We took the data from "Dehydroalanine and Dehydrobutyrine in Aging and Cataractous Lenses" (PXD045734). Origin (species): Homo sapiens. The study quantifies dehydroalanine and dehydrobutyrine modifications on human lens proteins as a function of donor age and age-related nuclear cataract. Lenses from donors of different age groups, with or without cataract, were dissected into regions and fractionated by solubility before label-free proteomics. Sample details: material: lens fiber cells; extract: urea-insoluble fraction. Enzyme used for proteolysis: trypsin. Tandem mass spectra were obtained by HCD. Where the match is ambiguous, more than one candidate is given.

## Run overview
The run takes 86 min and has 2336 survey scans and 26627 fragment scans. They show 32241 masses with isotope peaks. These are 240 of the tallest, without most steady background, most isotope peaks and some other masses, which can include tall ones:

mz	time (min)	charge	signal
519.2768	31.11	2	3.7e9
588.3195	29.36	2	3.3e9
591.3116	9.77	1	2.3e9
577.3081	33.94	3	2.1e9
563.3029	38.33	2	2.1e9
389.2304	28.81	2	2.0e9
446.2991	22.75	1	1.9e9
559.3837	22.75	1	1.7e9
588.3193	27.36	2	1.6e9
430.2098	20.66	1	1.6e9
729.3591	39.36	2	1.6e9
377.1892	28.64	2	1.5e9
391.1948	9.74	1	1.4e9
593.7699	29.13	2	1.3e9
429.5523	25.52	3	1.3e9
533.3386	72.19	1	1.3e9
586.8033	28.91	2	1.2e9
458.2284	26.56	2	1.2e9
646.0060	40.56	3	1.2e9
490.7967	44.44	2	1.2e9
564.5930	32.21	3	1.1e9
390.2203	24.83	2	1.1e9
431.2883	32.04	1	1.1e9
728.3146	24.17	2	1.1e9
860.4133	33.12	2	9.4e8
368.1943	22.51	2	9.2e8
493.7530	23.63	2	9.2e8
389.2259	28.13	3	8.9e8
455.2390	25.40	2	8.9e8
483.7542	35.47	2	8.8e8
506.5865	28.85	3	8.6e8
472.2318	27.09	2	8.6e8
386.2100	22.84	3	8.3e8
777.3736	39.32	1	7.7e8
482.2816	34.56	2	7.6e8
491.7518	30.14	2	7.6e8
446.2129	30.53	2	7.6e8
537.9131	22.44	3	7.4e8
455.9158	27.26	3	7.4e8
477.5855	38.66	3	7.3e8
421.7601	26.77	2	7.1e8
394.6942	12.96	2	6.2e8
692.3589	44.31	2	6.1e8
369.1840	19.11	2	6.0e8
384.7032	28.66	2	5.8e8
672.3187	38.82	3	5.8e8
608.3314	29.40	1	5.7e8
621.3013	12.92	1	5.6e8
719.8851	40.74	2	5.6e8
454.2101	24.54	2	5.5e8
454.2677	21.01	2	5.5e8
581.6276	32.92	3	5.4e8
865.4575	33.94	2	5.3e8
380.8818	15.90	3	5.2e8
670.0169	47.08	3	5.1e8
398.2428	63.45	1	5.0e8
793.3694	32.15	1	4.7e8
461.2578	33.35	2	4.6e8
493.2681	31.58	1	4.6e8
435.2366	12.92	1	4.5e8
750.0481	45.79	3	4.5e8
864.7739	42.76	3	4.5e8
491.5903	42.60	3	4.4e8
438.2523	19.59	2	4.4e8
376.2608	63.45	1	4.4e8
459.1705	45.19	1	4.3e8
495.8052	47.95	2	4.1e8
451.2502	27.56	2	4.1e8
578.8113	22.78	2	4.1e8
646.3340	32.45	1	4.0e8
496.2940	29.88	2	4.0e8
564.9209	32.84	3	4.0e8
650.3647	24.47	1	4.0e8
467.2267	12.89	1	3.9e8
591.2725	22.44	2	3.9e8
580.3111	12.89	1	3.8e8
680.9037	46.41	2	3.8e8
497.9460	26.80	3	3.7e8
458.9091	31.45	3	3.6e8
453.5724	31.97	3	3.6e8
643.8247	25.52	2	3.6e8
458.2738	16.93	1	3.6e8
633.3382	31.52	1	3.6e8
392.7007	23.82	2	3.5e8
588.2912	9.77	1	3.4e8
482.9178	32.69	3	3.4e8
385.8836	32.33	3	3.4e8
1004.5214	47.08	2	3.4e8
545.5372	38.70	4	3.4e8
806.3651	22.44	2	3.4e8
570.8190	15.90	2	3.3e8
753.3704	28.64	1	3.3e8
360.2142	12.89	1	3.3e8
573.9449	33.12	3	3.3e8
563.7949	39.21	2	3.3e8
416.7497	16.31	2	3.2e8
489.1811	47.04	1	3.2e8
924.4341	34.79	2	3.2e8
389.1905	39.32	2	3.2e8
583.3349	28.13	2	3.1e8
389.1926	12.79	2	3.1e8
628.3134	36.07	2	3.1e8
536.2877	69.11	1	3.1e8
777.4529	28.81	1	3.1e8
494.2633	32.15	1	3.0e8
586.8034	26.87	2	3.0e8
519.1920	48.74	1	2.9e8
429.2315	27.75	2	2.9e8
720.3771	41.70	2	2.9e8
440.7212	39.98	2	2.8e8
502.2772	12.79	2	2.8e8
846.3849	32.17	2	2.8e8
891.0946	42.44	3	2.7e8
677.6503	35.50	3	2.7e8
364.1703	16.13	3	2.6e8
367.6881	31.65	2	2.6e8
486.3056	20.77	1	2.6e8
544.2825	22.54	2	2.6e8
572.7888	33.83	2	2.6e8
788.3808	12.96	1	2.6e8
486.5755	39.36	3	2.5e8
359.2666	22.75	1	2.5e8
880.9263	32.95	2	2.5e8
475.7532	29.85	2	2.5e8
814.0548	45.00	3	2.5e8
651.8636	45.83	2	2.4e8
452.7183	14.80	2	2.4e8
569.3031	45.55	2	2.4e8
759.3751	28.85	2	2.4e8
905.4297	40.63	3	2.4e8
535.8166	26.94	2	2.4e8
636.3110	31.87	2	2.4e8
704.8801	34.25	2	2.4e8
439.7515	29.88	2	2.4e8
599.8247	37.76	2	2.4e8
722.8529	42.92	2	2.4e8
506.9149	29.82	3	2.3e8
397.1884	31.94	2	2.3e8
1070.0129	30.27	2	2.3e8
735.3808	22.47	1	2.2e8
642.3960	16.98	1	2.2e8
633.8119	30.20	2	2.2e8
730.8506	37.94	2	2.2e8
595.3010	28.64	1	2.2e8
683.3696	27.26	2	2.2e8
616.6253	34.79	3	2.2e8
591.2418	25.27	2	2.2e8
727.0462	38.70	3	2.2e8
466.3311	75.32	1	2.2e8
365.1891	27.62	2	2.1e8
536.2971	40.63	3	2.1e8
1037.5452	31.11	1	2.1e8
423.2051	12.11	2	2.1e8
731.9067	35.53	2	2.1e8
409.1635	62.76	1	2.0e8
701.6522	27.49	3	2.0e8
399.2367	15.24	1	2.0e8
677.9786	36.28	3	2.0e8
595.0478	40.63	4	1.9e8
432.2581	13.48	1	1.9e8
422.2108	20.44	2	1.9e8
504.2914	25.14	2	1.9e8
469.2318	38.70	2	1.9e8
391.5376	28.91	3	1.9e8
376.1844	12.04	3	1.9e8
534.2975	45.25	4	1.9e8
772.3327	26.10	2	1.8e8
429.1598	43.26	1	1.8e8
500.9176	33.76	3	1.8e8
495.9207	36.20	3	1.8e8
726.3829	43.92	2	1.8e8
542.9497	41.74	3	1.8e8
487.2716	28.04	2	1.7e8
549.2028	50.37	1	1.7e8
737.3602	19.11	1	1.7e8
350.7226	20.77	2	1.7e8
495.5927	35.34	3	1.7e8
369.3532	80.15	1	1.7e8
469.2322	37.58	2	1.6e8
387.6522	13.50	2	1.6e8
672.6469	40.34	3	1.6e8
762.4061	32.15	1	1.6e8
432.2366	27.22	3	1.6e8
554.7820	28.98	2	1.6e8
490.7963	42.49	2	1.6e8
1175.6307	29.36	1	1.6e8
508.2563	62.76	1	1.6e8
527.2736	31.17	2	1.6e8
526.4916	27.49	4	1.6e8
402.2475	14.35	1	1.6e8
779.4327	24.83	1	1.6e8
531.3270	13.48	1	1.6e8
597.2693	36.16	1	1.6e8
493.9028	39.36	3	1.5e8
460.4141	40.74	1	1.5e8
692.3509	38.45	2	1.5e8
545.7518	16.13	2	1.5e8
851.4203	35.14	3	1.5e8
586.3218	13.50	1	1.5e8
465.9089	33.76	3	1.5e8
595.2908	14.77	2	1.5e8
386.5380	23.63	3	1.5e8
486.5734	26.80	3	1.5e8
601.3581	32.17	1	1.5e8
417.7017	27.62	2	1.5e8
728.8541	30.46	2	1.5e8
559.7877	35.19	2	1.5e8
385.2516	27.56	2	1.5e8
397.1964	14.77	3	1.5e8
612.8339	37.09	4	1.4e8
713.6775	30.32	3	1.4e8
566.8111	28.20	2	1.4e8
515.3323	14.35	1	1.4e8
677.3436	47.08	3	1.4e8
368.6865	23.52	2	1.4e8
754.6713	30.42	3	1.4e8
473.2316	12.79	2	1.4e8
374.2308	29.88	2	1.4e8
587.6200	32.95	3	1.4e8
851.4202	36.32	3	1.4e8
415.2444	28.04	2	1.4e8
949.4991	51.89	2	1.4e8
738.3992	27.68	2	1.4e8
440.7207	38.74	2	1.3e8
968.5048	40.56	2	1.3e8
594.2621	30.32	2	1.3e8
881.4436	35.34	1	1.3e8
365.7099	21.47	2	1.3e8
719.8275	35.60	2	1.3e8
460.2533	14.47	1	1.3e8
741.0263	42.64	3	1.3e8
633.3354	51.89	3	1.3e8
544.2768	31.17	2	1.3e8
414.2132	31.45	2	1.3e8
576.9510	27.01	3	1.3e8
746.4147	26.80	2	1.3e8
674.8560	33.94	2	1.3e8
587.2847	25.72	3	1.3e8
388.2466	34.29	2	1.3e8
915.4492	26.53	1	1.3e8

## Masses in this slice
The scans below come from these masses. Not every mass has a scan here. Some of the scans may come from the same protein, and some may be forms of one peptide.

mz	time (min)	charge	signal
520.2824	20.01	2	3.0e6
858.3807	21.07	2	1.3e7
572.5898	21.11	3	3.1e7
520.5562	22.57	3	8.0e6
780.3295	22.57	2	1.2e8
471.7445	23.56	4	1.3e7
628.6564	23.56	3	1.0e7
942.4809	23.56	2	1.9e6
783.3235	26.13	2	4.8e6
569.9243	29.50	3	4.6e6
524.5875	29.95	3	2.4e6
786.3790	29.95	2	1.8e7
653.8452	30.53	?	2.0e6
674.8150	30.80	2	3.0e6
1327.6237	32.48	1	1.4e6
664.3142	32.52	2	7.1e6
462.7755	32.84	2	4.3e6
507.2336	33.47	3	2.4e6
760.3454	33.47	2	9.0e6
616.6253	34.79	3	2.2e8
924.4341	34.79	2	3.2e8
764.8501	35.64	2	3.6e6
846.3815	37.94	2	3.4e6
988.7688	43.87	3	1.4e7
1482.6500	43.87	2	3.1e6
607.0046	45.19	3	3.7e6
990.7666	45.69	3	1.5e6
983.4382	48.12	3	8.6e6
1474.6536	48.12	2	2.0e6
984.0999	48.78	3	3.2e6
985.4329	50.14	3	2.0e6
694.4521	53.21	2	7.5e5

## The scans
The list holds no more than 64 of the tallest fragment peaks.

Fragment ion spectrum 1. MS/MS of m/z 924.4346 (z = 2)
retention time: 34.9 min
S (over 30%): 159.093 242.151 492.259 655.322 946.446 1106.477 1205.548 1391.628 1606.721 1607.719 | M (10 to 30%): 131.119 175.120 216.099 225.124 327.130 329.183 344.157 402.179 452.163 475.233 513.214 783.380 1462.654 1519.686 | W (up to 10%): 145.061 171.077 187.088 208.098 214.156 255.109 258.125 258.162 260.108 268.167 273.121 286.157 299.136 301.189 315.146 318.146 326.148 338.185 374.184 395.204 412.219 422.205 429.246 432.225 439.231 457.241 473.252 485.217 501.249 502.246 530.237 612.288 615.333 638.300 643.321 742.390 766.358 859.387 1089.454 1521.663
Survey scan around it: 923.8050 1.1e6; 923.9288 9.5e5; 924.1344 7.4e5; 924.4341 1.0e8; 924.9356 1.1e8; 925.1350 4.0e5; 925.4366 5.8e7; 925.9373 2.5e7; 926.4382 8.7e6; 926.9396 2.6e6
Candidate peptides: {"IQSGAWVC(cam)YQYPGYR": 0.99}
Ion assignments: 1106.477 [y(8)], 492.259 [y(4)], 1607.719 [y(13) M+1], 1205.548 [y(9)], 1606.721 [y(13)], 1391.628 [y(10)], 242.151 [b(2)], 655.322 [y(5)], 159.093 [imm W], 946.446 [y(7)], 475.233 [y(4)-NH3], 783.380 [y(6)], 402.179 [internal-SGAW], 1519.686 [y(12)], 225.124 [b(2)-NH3], 216.099 [internal-QS], 329.183 [b(3)], 175.120 [y(1)], 1462.654 [y(11)], 452.163 [internal-C(cam)YQ], 344.157 [internal-QSGA], 638.300 [y(5)-NH3], 301.189 [a(3)], 315.146 [internal-GAW], 766.358 [y(6)-NH3], 742.390 [b(7)], 859.387 [y(14)-NH3++], 286.157 [internal-WV], 395.204 [y(3)], 338.185 [y(2)], 1089.454 [y(8)-NH3], 643.321 [b(6)], 429.246 [a(5)], 273.121 [internal-QSG], 258.125 [internal-AW], 457.241 [b(5)], 439.231 [b(5)-H2O], 255.109 [internal-QSG-H2O], 145.061 [internal-SG], 258.162 [internal-WV-CO], 318.146 [internal-YPG], 260.108 [internal-VC(cam)], 214.156 [a(2)]

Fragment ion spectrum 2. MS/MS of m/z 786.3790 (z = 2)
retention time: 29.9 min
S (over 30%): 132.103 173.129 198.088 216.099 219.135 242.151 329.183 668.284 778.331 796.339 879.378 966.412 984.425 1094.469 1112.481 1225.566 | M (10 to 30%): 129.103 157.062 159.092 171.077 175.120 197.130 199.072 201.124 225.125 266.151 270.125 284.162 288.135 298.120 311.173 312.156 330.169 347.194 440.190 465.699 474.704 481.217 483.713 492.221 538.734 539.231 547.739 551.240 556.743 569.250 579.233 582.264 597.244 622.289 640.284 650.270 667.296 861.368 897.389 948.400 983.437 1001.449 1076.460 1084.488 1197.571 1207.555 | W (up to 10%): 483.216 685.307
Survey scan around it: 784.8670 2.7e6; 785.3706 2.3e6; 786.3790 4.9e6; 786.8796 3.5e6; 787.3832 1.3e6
Candidate peptides: {"EWGSHAQTSQIQSI": 0.99}
Ion assignments: 329.183 [y(3)-H2O], 1112.481 [b(10)], 1094.469 [b(10)-H2O], 219.135 [y(2)], 1225.566 [b(11)], 796.339 [b(7)], 778.331 [b(7)-H2O], 216.099 [internal-SQ], 242.151 [internal-QI], 132.103 [y(1)], 198.088 [internal-SQ-H2O], 966.412 [b(9)-H2O], 668.284 [b(6)], 879.378 [b(8)-H2O], 984.425 [b(9)], 650.270 [b(6)-H2O], 579.233 [b(5)-H2O], 897.389 [b(8)], 347.194 [y(3)], 1207.555 [b(11)-H2O], 298.120 [b(2)-H2O], 597.244 [b(5)], 288.135 [a(2)], 556.743 [b(10)++], 440.190 [b(8)-H2O++], 547.739 [b(10)-H2O++], 330.169 [y(3)-NH3], 159.092 [imm W], 483.713 [b(9)-H2O++], 1197.571 [a(11)], 640.284 [a(6)], 201.124 [y(2)-H2O], 569.250 [a(5)], 1084.488 [a(10)]

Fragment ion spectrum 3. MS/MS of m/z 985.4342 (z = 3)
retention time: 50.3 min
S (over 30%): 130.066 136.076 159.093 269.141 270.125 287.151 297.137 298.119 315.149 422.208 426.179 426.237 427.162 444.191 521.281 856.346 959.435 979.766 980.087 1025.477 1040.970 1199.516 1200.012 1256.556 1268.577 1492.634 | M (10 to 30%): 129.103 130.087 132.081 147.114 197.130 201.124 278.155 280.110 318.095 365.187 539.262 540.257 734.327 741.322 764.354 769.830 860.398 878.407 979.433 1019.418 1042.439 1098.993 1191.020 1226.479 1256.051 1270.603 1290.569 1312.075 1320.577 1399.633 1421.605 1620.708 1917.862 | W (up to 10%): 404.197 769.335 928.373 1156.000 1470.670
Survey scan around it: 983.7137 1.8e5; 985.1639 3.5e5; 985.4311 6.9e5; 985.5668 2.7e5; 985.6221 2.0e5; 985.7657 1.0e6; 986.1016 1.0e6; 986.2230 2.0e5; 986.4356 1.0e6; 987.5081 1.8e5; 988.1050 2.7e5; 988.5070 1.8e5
Candidate peptides: unknown

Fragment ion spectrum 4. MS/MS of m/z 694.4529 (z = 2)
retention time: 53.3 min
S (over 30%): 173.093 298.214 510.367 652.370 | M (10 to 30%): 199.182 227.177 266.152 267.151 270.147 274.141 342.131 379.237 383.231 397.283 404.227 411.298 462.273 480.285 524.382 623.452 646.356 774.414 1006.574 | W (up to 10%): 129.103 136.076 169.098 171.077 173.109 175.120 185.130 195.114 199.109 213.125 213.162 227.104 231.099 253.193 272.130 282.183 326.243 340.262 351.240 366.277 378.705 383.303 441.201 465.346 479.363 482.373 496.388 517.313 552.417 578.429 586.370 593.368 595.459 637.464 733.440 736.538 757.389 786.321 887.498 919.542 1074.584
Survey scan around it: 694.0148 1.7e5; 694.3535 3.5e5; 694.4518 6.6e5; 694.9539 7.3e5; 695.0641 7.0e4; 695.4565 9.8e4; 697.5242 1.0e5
Candidate peptides: {"LLALLVIPPAITPG": 0.99}
Ion assignments: 173.093 [y(2)], 652.370 [y(7)], 298.214 [b(3)], 480.285 [internal-PPAIT], 623.452 [b(6)], 411.298 [b(4)], 379.237 [internal-IPPA], 227.177 [b(2)], 524.382 [b(5)], 397.283 [internal-ALLV], 274.141 [y(3)], 266.152 [internal-PPA], 199.182 [a(2)], 383.231 [internal-PAIT], 383.303 [a(4)], 326.243 [internal-LLV], 496.388 [a(5)], 736.538 [b(7)], 282.183 [internal-PAI], 595.459 [a(6)]

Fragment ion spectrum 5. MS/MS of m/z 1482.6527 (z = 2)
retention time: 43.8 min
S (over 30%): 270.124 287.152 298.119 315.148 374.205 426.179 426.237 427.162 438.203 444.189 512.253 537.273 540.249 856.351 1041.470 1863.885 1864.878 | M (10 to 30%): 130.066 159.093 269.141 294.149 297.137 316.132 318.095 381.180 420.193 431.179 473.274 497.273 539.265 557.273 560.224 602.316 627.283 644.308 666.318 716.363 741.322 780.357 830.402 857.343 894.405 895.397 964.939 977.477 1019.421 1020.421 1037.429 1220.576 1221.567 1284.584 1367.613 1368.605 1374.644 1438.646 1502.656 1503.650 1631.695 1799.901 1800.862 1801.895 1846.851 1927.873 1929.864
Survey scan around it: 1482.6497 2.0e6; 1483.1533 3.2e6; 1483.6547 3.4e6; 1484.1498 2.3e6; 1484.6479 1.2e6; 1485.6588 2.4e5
Candidate peptides: {"QWEISDDYPSLQAM(ox)GWFNNEVGSM(ox)K": 0.99}
Ion assignments: 427.162 [b(3)-NH3], 444.189 [b(3)], 438.203 [y(4)], 298.119 [b(2)-NH3], 540.249 [b(4)-NH3], 1864.878 [y(17)-CH4SO M+1], 374.205 [y(4)-CH4SO], 426.179 [b(3)-H2O], 856.351 [b(7)-H2O], 315.148 [b(2)], 287.152 [a(2)], 1041.470 [y(9)], 1863.885 [y(17)-CH4SO], 426.237 [internal-PSLQ], 537.273 [y(5)], 894.405 [y(8)], 627.283 [b(5)-NH3], 857.343 [b(7)-NH3], 473.274 [y(5)-CH4SO], 539.265 [b(4)-H2O], 1927.873 [y(17)], 297.137 [b(2)-H2O], 1438.646 [y(13)-CH4SO], 780.357 [y(7)], 431.179 [internal-ISDD], 977.477 [y(9)-CH4SO], 1020.421 [b(8)-H2O M+1], 1284.584 [y(11)], 294.149 [y(2)], 1019.421 [b(8)-H2O], 318.095 [internal-SDD], 1503.650 [y(13) M+1], 716.363 [y(7)-CH4SO], 1368.605 [y(12)-CH4SO M+1], 1502.656 [y(13)], 1220.576 [y(11)-CH4SO], 830.402 [y(8)-CH4SO], 666.318 [y(6)], 557.273 [b(4)], 316.132 [internal-WE], 1037.429 [b(8)], 741.322 [b(6)-H2O], 644.308 [b(5)], 381.180 [y(3)], 159.093 [imm W], 497.273 [internal-PSLQA], 602.316 [y(6)-CH4SO], 1367.613 [y(12)-CH4SO], 420.193 [y(4)-H2O]

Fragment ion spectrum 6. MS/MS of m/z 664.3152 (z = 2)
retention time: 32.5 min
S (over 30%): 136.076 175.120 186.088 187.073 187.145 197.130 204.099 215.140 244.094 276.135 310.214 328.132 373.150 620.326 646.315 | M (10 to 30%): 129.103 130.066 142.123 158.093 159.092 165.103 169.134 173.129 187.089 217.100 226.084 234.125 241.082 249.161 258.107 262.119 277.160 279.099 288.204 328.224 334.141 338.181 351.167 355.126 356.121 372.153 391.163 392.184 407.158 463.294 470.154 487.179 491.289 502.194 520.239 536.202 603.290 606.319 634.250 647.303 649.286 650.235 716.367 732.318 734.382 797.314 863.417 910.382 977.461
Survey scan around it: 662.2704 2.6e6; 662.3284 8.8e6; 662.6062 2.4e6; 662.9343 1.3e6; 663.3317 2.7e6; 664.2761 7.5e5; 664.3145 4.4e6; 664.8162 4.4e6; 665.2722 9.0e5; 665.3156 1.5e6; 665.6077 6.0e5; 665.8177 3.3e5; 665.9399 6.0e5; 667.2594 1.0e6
Candidate peptides: {"ITIYDQENFQG": 0.99}
Ion assignments: 310.214 [b(3)-H2O], 186.088 [y(2)-H2O], 187.073 [y(2)-NH3], 187.145 [a(2)], 215.140 [b(2)], 197.130 [b(2)-H2O], 136.076 [imm Y], 204.099 [y(2)], 373.150 [internal-ENF-H2O], 407.158 [internal-YDQ], 334.141 [y(3)-NH3], 392.184 [internal-IYD], 536.202 [internal-YDQE], 863.417 [b(7)], 977.461 [b(8)], 372.153 [internal-QEN], 487.179 [internal-DQEN], 606.319 [b(5)], 463.294 [a(4)], 328.224 [b(3)], 716.367 [b(6)-H2O], 734.382 [b(6)], 520.239 [internal-IYDQ], 351.167 [y(3)], 391.163 [internal-ENF], 491.289 [b(4)]

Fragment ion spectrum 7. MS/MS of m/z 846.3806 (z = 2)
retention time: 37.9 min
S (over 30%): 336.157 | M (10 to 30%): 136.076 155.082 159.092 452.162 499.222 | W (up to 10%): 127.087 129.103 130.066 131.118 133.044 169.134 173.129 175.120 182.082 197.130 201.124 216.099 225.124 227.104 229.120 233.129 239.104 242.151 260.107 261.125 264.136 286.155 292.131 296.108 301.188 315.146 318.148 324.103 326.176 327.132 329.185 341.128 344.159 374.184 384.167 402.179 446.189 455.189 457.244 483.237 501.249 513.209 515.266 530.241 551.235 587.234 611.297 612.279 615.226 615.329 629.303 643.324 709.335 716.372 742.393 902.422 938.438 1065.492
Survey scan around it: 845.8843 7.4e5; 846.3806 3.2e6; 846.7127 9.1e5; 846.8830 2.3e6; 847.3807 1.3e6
Relative to scan 1, this peptide measures about 156.11 Da lighter. The peaks in common include scan 1's b(2), b(3), b(5), b(6) and b(7). Shifted by that mass: that scan's y(2) to 182.082 (y(1) here), y(3) to 239.104 (y(2) here), y(4) to 336.157 (y(3) here), y(5) to 499.222 (y(4) here).
Candidate peptides: {"IQSGAWVC(cam)YQYPGY": 0.99}
Ion assignments: 336.157 [y(3)], 155.082 [internal-PG], 136.076 [imm Y], 452.162 [internal-C(cam)YQ], 499.222 [y(4)], 159.092 [imm W], 292.131 [internal-YQ], 239.104 [y(2)], 242.151 [b(2)], 324.103 [internal-C(cam)Y], 402.179 [internal-SGAW], 296.108 [internal-C(cam)Y-CO], 615.226 [internal-C(cam)YQY], 127.087 [internal-PG-CO], 742.393 [b(7)], 344.159 [internal-QSGA], 182.082 [y(1)], 233.129 [internal-YP-CO], 216.099 [internal-QS], 318.148 [y(3)-H2O], 643.324 [b(6)], 260.107 [internal-VC(cam)], 615.329 [a(6)], 902.422 [b(8)], 446.189 [internal-WVC(cam)], 457.244 [b(5)], 261.125 [internal-YP], 133.044 [imm C(cam)], 1065.492 [b(9)], 225.124 [b(2)-NH3], 329.185 [b(3)], 264.136 [internal-YQ-CO], 551.235 [internal-VC(cam)YQ], 315.146 [internal-GAW], 286.155 [internal-WV], 301.188 [a(3)]

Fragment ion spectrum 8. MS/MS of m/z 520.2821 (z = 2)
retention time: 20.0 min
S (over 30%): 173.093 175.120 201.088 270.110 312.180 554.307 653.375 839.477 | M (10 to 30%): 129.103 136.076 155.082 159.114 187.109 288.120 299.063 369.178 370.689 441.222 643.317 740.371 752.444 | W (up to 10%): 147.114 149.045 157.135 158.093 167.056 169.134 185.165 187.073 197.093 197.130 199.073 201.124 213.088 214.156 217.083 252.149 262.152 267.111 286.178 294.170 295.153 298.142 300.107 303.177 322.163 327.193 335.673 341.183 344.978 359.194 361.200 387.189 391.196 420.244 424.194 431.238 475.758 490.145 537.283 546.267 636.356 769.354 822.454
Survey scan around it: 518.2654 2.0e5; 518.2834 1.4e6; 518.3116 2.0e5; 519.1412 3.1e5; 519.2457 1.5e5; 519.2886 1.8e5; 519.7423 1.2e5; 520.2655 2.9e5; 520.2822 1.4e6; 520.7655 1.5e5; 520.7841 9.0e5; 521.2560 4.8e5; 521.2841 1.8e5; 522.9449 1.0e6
Candidate peptides: {"AESVVLEHR": 0.99}
Ion assignments: 653.375 [y(5)], 839.477 [y(7)], 554.307 [y(4)], 173.093 [a(2)], 201.088 [b(2)], 312.180 [y(2)], 175.120 [y(1)], 270.110 [b(3)-H2O], 441.222 [y(3)], 288.120 [b(3)], 752.444 [y(6)], 159.114 [internal-SV-CO], 369.178 [b(4)-H2O], 187.109 [internal-SV], 199.073 [internal-ES-H2O], 327.193 [y(5)++], 295.153 [y(2)-NH3], 286.178 [internal-SVV], 420.244 [y(7)++], 158.093 [y(1)-NH3], 822.454 [y(7)-NH3], 387.189 [b(4)], 636.356 [y(5)-NH3], 537.283 [y(4)-NH3], 359.194 [a(4)], 294.170 [y(2)-H2O], 217.083 [internal-ES], 424.194 [y(3)-NH3], 475.758 [y(8)-H2O++], 267.111 [internal-EH]

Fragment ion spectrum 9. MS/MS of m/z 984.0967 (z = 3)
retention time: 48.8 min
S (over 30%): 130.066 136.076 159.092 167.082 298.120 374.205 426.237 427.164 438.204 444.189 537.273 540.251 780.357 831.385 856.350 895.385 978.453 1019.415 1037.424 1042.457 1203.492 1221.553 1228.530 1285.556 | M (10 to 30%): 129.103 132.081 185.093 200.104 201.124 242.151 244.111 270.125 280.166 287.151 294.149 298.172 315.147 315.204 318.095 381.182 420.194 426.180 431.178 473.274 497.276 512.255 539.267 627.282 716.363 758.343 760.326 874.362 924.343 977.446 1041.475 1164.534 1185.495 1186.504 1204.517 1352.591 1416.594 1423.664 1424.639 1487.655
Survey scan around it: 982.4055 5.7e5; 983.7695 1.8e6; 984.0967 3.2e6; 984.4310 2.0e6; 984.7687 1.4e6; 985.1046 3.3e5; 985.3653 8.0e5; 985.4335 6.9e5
Candidate peptides: {"QWEISDDYPSLQAMGWFN(deam)NEVGSM(ox)K isolated at M+1": 0.75, "QWEISDDYPSLQ(deam)AMGWFN(deam)NEVGSM(ox)K": 0.15}
The 1 Da shift has two readings: isotope or deamidation.
Ion assignments for the leading candidate: 438.204 [y(4)], 159.092 [imm W], 426.237 [internal-PSLQ], 1042.457 [y(9)], 427.164 [b(3)-NH3], 1037.424 [b(8)], 374.205 [y(4)-CH4SO], 1221.553 [y(11)-CH4SO], 1285.556 [y(11)], 298.120 [b(2)-NH3], 895.385 [y(8)], 444.189 [b(3)], 537.273 [y(5)], 136.076 [imm Y], 1019.415 [b(8)-H2O], 978.453 [y(9)-CH4SO], 856.350 [b(7)-H2O], 831.385 [y(8)-CH4SO], 167.082 [internal-PS-H2O], 780.357 [y(7)], 540.251 [b(4)-NH3], 1228.530 [y(10)], 1203.492 [b(10)-H2O], 1416.594 [y(12)], 874.362 [b(7)], 473.274 [y(5)-CH4SO], 315.147 [b(2)], 497.276 [internal-PSLQA], 716.363 [y(7)-CH4SO], 185.093 [internal-PS], 294.149 [y(2)], 287.151 [a(2)], 244.111 [internal-GW], 426.180 [b(3)-H2O], 381.182 [y(3)], 1164.534 [y(10)-CH4SO], 242.151 [internal-LQ], 129.103 [y(1)-H2O], 627.282 [b(5)-NH3], 318.095 [internal-SDD], 200.104 [internal-QA], 1352.591 [y(12)-CH4SO], 420.194 [y(4)-H2O], 539.267 [b(4)-H2O], 431.178 [internal-ISDD], 201.124 [internal-IS]

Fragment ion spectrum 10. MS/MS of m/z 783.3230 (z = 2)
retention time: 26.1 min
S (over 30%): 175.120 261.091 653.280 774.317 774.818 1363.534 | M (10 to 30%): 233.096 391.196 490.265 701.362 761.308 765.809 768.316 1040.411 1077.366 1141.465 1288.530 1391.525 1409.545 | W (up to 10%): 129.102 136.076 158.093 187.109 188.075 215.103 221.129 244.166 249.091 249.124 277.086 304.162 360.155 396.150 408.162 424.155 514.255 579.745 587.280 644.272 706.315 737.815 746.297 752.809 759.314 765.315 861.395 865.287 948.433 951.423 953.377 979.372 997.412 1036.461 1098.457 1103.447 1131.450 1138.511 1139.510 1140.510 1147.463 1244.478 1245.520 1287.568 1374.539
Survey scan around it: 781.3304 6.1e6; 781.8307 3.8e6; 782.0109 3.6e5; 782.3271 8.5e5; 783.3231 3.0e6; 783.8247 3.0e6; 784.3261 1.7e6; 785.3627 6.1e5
Candidate peptides: no reliable match

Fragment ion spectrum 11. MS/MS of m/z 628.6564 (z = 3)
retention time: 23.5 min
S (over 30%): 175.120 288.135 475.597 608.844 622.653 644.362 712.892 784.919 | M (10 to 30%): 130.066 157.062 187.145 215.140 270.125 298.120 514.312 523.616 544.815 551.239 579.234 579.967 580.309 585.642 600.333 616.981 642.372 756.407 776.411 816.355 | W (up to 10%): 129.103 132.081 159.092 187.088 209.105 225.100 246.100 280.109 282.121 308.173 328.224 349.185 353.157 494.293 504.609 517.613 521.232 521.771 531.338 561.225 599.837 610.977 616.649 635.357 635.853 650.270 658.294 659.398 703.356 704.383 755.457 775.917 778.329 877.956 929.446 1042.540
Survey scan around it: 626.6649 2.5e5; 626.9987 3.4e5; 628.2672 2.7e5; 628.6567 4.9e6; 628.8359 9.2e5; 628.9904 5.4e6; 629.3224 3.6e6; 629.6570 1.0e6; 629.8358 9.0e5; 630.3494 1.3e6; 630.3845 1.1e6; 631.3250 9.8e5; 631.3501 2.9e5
Candidate peptides: {"EWGSHAQTSQIQSIRR": 0.99}
Ion assignments: 644.362 [y(11)++], 622.653 [parent-H2O+++], 784.919 [y(14)++], 712.892 [y(12)++], 608.844 [y(10)++], 175.120 [y(1)], 288.135 [a(2)], 523.616 [y(14)+++], 298.120 [b(2)-H2O], 756.407 [y(13)++], 642.372 [y(5)-NH3], 544.815 [y(9)++], 585.642 [y(15)+++], 776.411 [y(14)-NH3++], 579.234 [b(5)-H2O], 600.333 [y(10)-NH3++], 514.312 [y(4)-NH3], 159.092 [imm W], 225.100 [internal-SH], 494.293 [y(8)++], 504.609 [y(13)+++], 209.105 [internal-HA], 282.121 [internal-GSH], 775.917 [y(14)-H2O++], 755.457 [y(6)-NH3], 650.270 [b(6)-H2O], 635.853 [y(11)-NH3++], 353.157 [internal-GSHA], 704.383 [y(12)-NH3++], 659.398 [y(5)], 877.956 [y(15)++], 778.329 [b(7)-H2O], 531.338 [y(4)], 599.837 [y(10)-H2O++], 635.357 [y(11)-H2O++]

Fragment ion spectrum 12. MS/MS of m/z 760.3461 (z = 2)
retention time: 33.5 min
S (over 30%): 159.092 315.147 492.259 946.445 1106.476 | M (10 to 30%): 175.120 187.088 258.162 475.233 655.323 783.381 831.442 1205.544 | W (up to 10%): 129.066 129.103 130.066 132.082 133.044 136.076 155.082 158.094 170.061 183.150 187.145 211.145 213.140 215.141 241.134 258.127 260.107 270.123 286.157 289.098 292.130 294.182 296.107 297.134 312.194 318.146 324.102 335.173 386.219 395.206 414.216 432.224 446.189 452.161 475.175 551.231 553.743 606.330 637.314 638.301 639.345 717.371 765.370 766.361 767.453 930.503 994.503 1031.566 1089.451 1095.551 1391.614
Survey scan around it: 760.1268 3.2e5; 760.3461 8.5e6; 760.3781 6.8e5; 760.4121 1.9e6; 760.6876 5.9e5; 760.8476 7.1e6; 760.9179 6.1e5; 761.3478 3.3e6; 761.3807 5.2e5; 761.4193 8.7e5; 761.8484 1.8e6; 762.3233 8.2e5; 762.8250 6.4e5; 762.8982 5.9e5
Relative to scan 1, the neutral mass is about 328.18 Da lighter. Recurring here: that scan's y(1), y(3), y(4), y(5), y(6), y(7), y(8) and y(9). Shifted by that mass: that scan's b(5) to 129.066 (b(2) here), b(6) to 315.147 (b(3) here), b(7) to 414.216 (b(4) here).
Candidate peptides: {"GAWVC(cam)YQYPGYR": 0.99}
Ion assignments: 159.092 [imm W], 1106.476 [y(8)], 492.259 [y(4)], 315.147 [b(3)], 946.445 [y(7)], 1205.544 [y(9)], 655.323 [y(5)], 783.381 [y(6)], 475.233 [y(4)-NH3], 175.120 [y(1)], 258.162 [internal-WV-CO], 452.161 [internal-C(cam)YQ], 136.076 [imm Y], 414.216 [b(4)], 297.134 [b(3)-H2O], 766.361 [y(6)-NH3], 296.107 [internal-C(cam)Y-CO], 260.107 [internal-VC(cam)], 324.102 [internal-C(cam)Y], 386.219 [a(4)], 286.157 [internal-WV], 638.301 [y(5)-NH3], 446.189 [internal-WVC(cam)], 258.127 [internal-AW], 292.130 [internal-YQ], 318.146 [internal-YPG], 1089.451 [y(8)-NH3], 395.206 [y(3)], 133.044 [imm C(cam)], 155.082 [internal-PG], 158.094 [y(1)-NH3], 553.743 [y(8)++], 129.066 [b(2)], 551.231 [internal-VC(cam)YQ]

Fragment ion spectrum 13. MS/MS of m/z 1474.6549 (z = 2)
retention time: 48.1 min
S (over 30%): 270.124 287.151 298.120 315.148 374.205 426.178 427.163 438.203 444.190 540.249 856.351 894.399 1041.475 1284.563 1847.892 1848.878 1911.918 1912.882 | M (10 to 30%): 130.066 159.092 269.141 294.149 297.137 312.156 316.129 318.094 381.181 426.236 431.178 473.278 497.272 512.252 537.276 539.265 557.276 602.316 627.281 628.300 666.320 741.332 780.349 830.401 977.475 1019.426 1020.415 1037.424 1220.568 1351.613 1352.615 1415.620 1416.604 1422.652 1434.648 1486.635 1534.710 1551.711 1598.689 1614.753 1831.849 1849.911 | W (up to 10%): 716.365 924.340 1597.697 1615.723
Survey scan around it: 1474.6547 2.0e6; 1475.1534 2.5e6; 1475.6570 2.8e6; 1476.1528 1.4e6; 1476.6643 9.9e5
Compared with scan 5, this peptide measures about 16.00 Da lighter. Recurring here: scan 5's y(3), y(4), y(5), y(6), y(7), y(8), y(9) and y(11). Moved by the same mass: that scan's y(13) to 1486.635.
Candidate peptides: {"QWEISDDYPSLQAMGWFNNEVGSM(ox)K": 0.99}
Ion assignments: 427.163 [b(3)-NH3], 444.190 [b(3)], 298.120 [b(2)-NH3], 438.203 [y(4)], 540.249 [b(4)-NH3], 426.178 [b(3)-H2O], 374.205 [y(4)-CH4SO], 1284.563 [y(11)], 315.148 [b(2)], 856.351 [b(7)-H2O], 287.151 [a(2)], 1041.475 [y(9)], 1847.892 [y(17)-CH4SO], 894.399 [y(8)], 977.475 [y(9)-CH4SO], 318.094 [internal-SDD], 297.137 [b(2)-H2O], 537.276 [y(5)], 830.401 [y(8)-CH4SO], 1220.568 [y(11)-CH4SO], 539.265 [b(4)-H2O], 426.236 [internal-PSLQ], 1486.635 [y(13)], 627.281 [b(5)-NH3], 780.349 [y(7)], 1352.615 [y(12)-CH4SO M+1], 431.178 [internal-ISDD], 1422.652 [y(13)-CH4SO], 1415.620 [y(12)], 294.149 [y(2)], 1020.415 [b(8)-NH3], 1351.613 [y(12)-CH4SO], 159.092 [imm W], 381.181 [y(3)], 316.129 [internal-WE], 557.276 [b(4)], 741.332 [b(6)-H2O], 1019.426 [b(8)-H2O], 497.272 [internal-PSLQA], 666.320 [y(6)], 1037.424 [b(8)], 602.316 [y(6)-CH4SO], 1597.697 [y(14)-NH3], 716.365 [y(7)-CH4SO]

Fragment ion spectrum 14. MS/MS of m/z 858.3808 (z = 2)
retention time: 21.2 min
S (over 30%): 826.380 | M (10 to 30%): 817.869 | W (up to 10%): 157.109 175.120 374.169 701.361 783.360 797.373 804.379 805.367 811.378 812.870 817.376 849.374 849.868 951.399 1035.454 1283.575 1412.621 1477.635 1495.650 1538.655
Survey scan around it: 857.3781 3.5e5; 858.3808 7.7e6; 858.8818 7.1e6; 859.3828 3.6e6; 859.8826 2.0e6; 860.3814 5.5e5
Candidate peptides: {"RM(ox)EFTSSC(cam)PNVSER": 0.90}
Ion assignments: 826.380 [parent-CH4SO++], 175.120 [y(1)], 849.868 [parent-NH3++], 1495.650 [y(13)-CH4SO], 1283.575 [y(11)], 951.399 [b(8)-CH4SO], 1035.454 [y(9)], 849.374 [parent-H2O++], 701.361 [y(6)], 157.109 [y(1)-H2O], 374.169 [y(3)-NH3]

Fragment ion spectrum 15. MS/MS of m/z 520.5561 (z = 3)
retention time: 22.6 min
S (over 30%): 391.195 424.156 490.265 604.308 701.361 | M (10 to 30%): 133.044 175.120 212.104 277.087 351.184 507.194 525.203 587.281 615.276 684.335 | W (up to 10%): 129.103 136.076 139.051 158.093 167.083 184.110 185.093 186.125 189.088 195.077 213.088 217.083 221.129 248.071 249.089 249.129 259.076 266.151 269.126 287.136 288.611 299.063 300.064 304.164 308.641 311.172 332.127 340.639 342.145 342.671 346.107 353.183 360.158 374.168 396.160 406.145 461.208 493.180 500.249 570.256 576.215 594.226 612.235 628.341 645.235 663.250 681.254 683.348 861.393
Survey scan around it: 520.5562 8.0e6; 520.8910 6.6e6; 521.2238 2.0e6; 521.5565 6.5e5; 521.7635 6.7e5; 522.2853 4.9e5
Candidate peptides: {"M(ox)EFTSSC(cam)PNVSER": 0.99}
Ion assignments: 701.361 [y(6)], 391.195 [y(3)], 604.308 [y(5)], 490.265 [y(4)], 424.156 [b(3)], 133.044 [imm C(cam)], 277.087 [b(2)], 175.120 [y(1)], 684.335 [y(6)-NH3], 212.104 [internal-PN], 351.184 [y(6)++], 525.203 [b(4)], 587.281 [y(5)-NH3], 507.194 [b(4)-H2O], 360.158 [b(3)-CH4SO], 594.226 [b(5)-H2O], 249.089 [a(2)], 259.076 [b(2)-H2O], 342.671 [y(6)-NH3++], 304.164 [y(2)], 311.172 [internal-PNV], 184.110 [internal-PN-CO], 374.168 [y(3)-NH3], 158.093 [y(1)-NH3], 612.235 [b(5)], 681.254 [b(6)-H2O], 461.208 [b(4)-CH4SO], 861.393 [y(7)], 406.145 [b(3)-H2O], 189.088 [internal-TS], 213.088 [b(2)-CH4SO], 217.083 [internal-SE], 287.136 [y(2)-NH3], 396.160 [a(3)], 683.348 [y(6)-H2O], 248.071 [internal-SC(cam)]

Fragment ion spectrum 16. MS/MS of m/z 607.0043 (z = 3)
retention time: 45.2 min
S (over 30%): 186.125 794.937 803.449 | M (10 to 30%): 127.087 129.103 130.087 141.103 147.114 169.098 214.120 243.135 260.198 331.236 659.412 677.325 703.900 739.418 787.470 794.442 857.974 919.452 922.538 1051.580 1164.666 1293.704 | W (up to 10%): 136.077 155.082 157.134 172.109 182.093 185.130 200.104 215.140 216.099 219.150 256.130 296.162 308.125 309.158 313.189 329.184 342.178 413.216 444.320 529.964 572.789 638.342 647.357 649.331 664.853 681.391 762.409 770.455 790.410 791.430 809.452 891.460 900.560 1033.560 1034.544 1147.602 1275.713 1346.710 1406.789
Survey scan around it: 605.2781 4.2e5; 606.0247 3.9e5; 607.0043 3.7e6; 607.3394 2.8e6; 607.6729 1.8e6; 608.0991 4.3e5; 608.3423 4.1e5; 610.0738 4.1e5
Candidate peptides: {"NVQALEIELQSQLALK, carrying a sodium ion in place of a proton (+21.982 Da) at an undetermined site": 0.90}
Ion assignments: 186.125 [a(2)], 794.937 [y(14)-NH3++], 803.449 [y(14)++], 919.452 [b(8)], 739.418 [y(13)++], 659.412 [y(6)], 147.114 [y(1)], 214.120 [b(2)], 260.198 [y(2)], 1051.580 [y(9)], 794.442 [y(14)-H2O++], 129.103 [y(1)-H2O], 1164.666 [y(10)], 130.087 [y(1)-NH3], 1293.704 [y(11)], 331.236 [y(3)], 703.900 [y(12)++], 243.135 [internal-LE], 787.470 [y(7)], 313.189 [internal-QAL], 200.104 [internal-QA], 1406.789 [y(12)], 647.357 [y(11)++], 185.130 [internal-AL], 891.460 [a(8)], 215.140 [internal-LE-CO], 444.320 [y(4)], 157.134 [internal-AL-CO], 342.178 [b(3)], 900.560 [y(8)], 172.109 [internal-QA-CO], 1034.544 [y(9)-NH3], 216.099 [internal-QS], 329.184 [internal-LQS], 413.216 [b(4)]

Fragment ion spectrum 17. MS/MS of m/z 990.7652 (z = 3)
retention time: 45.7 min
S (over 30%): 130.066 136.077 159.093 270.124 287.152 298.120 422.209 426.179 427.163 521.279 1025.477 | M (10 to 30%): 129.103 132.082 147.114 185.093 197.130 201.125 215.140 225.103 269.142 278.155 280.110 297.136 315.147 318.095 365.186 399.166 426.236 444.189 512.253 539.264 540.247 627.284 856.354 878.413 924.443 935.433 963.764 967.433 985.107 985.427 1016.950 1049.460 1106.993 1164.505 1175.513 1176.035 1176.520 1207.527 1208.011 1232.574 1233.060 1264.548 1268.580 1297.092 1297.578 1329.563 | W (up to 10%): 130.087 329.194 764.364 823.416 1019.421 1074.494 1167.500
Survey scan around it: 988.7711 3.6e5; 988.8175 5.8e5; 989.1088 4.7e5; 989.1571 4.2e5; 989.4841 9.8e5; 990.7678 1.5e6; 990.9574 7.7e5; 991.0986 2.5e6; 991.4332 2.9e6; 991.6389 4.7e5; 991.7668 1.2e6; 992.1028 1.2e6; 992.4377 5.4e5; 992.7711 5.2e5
Candidate peptides: {"QWEISDDYPSLQAM(ox)GWFNNEVGSMK, carrying a sodium ion in place of a proton (+21.982 Da) at an undetermined site": 0.85}
Ion assignments: 298.120 [b(2)-NH3], 427.163 [b(3)-NH3], 422.209 [y(4)], 136.077 [imm Y], 159.093 [imm W], 287.152 [a(2)], 426.179 [b(3)-H2O], 1025.477 [y(9)], 521.279 [y(5)], 444.189 [b(3)], 297.136 [b(2)-H2O], 878.413 [y(8)], 129.103 [y(1)-H2O], 315.147 [b(2)], 1268.580 [y(11)], 278.155 [y(2)], 201.125 [internal-IS], 365.186 [y(3)], 426.236 [internal-PSLQ], 147.114 [y(1)], 540.247 [b(4)-NH3], 627.284 [b(5)-NH3], 539.264 [b(4)-H2O], 185.093 [internal-PS], 764.364 [y(7)], 130.087 [y(1)-NH3]

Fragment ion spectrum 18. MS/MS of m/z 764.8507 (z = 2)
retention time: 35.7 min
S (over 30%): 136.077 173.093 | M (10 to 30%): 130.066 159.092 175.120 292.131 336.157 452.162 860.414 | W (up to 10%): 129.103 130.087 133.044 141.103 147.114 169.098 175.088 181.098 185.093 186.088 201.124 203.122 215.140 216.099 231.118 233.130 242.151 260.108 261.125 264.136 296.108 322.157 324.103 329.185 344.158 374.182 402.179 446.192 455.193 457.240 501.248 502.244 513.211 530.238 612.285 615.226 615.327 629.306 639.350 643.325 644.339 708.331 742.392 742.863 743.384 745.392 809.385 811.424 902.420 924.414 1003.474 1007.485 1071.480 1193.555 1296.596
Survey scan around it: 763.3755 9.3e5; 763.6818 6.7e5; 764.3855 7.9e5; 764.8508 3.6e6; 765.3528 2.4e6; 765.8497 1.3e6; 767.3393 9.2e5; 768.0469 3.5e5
Compared with scan 7, this peptide measures about 163.06 Da lighter. The peaks in common include that scan's b(2), b(3), b(5), b(6), b(7) and b(8). Moved by the same mass: scan 7's y(3) to 173.093 (y(2) here), y(4) to 336.157 (y(3) here).
Candidate peptides: {"IQSGAWVC(cam)YQYPG": 0.99}
Ion assignments: 173.093 [y(2)], 136.077 [imm Y], 452.162 [internal-C(cam)YQ], 159.092 [imm W], 336.157 [y(3)], 292.131 [internal-YQ], 402.179 [internal-SGAW], 296.108 [internal-C(cam)Y-CO], 242.151 [b(2)], 643.325 [b(6)], 324.103 [internal-C(cam)Y], 615.226 [internal-C(cam)YQY], 260.108 [internal-VC(cam)], 742.392 [b(7)], 133.044 [imm C(cam)], 902.420 [b(8)], 261.125 [internal-YP], 615.327 [a(6)], 216.099 [internal-QS], 264.136 [internal-YQ-CO], 344.158 [internal-QSGA], 457.240 [b(5)], 455.193 [internal-YQY], 1193.555 [b(10)], 329.185 [b(3)], 233.130 [internal-YP-CO]

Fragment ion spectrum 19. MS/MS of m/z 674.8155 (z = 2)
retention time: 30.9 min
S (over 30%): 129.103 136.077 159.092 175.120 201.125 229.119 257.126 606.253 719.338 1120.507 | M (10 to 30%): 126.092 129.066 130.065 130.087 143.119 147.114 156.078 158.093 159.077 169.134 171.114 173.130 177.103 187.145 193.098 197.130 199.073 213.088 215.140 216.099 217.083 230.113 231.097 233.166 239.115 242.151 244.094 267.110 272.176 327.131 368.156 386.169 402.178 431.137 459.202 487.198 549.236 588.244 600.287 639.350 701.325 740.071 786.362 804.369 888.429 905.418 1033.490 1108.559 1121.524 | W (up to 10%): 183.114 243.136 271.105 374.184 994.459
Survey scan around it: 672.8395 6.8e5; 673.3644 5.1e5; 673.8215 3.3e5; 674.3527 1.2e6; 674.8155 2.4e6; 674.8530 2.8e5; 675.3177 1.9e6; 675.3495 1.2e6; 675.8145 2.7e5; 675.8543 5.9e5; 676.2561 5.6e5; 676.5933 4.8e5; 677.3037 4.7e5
Candidate peptides: {"VESGAWIGYEHT": 0.99}
Ion assignments: 201.125 [a(2)], 136.077 [imm Y], 606.253 [y(5)], 229.119 [b(2)], 257.126 [y(2)], 159.092 [imm W], 719.338 [y(6)], 1120.507 [y(10)], 905.418 [y(7)], 239.115 [y(2)-H2O], 588.244 [y(5)-H2O], 701.325 [y(6)-H2O], 386.169 [y(3)], 267.110 [internal-EH], 143.119 [internal-IG-CO], 487.198 [internal-GYEH], 402.178 [internal-SGAW], 368.156 [y(3)-H2O], 216.099 [internal-SGA], 549.236 [y(4)], 199.073 [internal-ES-H2O], 129.066 [internal-GA], 171.114 [internal-IG], 217.083 [internal-ES]

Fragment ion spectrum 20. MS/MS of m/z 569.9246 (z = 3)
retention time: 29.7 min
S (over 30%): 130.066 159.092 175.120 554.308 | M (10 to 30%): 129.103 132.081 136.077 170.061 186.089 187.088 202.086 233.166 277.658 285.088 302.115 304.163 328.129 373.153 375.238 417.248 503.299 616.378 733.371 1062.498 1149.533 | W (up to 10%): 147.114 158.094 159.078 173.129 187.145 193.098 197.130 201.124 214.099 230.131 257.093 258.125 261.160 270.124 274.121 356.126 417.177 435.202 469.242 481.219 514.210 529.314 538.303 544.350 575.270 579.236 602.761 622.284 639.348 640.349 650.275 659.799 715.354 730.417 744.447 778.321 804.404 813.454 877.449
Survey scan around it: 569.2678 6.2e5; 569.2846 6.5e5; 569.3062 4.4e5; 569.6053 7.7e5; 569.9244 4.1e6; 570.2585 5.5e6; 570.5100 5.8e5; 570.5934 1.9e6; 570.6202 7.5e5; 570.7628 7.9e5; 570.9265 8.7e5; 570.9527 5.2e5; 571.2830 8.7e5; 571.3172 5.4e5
Candidate peptides: unidentified

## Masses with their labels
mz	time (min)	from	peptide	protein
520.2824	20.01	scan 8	AESVVLEHR	CHID1
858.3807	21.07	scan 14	RM(ox)EFTSSC(cam)PNVSER	CRYBA1
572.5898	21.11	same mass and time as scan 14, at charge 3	RM(ox)EFTSSC(cam)PNVSER	CRYBA1
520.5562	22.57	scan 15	M(ox)EFTSSC(cam)PNVSER	CRYBA1
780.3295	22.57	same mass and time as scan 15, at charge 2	M(ox)EFTSSC(cam)PNVSER	CRYBA1
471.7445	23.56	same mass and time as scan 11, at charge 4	EWGSHAQTSQIQSIRR	CRYBA1
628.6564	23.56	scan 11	EWGSHAQTSQIQSIRR	CRYBA1
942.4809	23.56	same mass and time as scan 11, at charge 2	EWGSHAQTSQIQSIRR	CRYBA1
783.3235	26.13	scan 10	no label	-
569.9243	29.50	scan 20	no label	-
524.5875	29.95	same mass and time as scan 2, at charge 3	EWGSHAQTSQIQSI	CRYBA1
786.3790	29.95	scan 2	EWGSHAQTSQIQSI	CRYBA1
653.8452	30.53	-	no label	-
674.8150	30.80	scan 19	VESGAWIGYEHT	CRYBA1
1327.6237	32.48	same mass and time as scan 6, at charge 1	ITIYDQENFQG	CRYBA1
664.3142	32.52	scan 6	ITIYDQENFQG	CRYBA1
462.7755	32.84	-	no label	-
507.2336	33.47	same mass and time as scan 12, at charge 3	GAWVC(cam)YQYPGYR	CRYBA1
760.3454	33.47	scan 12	GAWVC(cam)YQYPGYR	CRYBA1
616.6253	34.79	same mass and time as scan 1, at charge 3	IQSGAWVC(cam)YQYPGYR	CRYBA1
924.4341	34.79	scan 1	IQSGAWVC(cam)YQYPGYR	CRYBA1
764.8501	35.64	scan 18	IQSGAWVC(cam)YQYPG	CRYBA1
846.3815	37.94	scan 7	IQSGAWVC(cam)YQYPGY	CRYBA1
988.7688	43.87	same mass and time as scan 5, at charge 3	QWEISDDYPSLQAM(ox)GWFNNEVGSM(ox)K	CRYBA1
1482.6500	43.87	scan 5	QWEISDDYPSLQAM(ox)GWFNNEVGSM(ox)K	CRYBA1
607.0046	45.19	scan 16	NVQALEIELQSQLALK and a sodium ion in place of a proton (+21.982 Da), position not fixed by the fragments	KRT10 (or a close relative), a contaminant
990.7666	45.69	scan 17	QWEISDDYPSLQAM(ox)GWFNNEVGSMK and a sodium ion in place of a proton (+21.982 Da), position not fixed by the fragments	CRYBA1
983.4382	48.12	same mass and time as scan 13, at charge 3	QWEISDDYPSLQAMGWFNNEVGSM(ox)K	CRYBA1
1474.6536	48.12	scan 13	QWEISDDYPSLQAMGWFNNEVGSM(ox)K	CRYBA1
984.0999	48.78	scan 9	QWEISDDYPSLQAMGWFN(deam)NEVGSM(ox)K isolated at M+1 (uncertain)	CRYBA1
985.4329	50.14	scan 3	no label	-
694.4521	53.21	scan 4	LLALLVIPPAITPG	CHID1

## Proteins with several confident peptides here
- Scans 1, 2, 5, 6, 7, 9, 11, 12, 13, 14, 15, 17, 18 and 19: 11 peptides of Beta-crystallin A3 (CRYBA1, P05813). These scans cover residues 33-43, 45-58, 68-79, 138-177 and 197-212 of its 215 residues.
- Scans 4 and 8: 2 peptides of Chitinase domain-containing protein 1 (CHID1, Q9BWS9). These scans cover residues 57-65 and 221-234 of its 393 residues.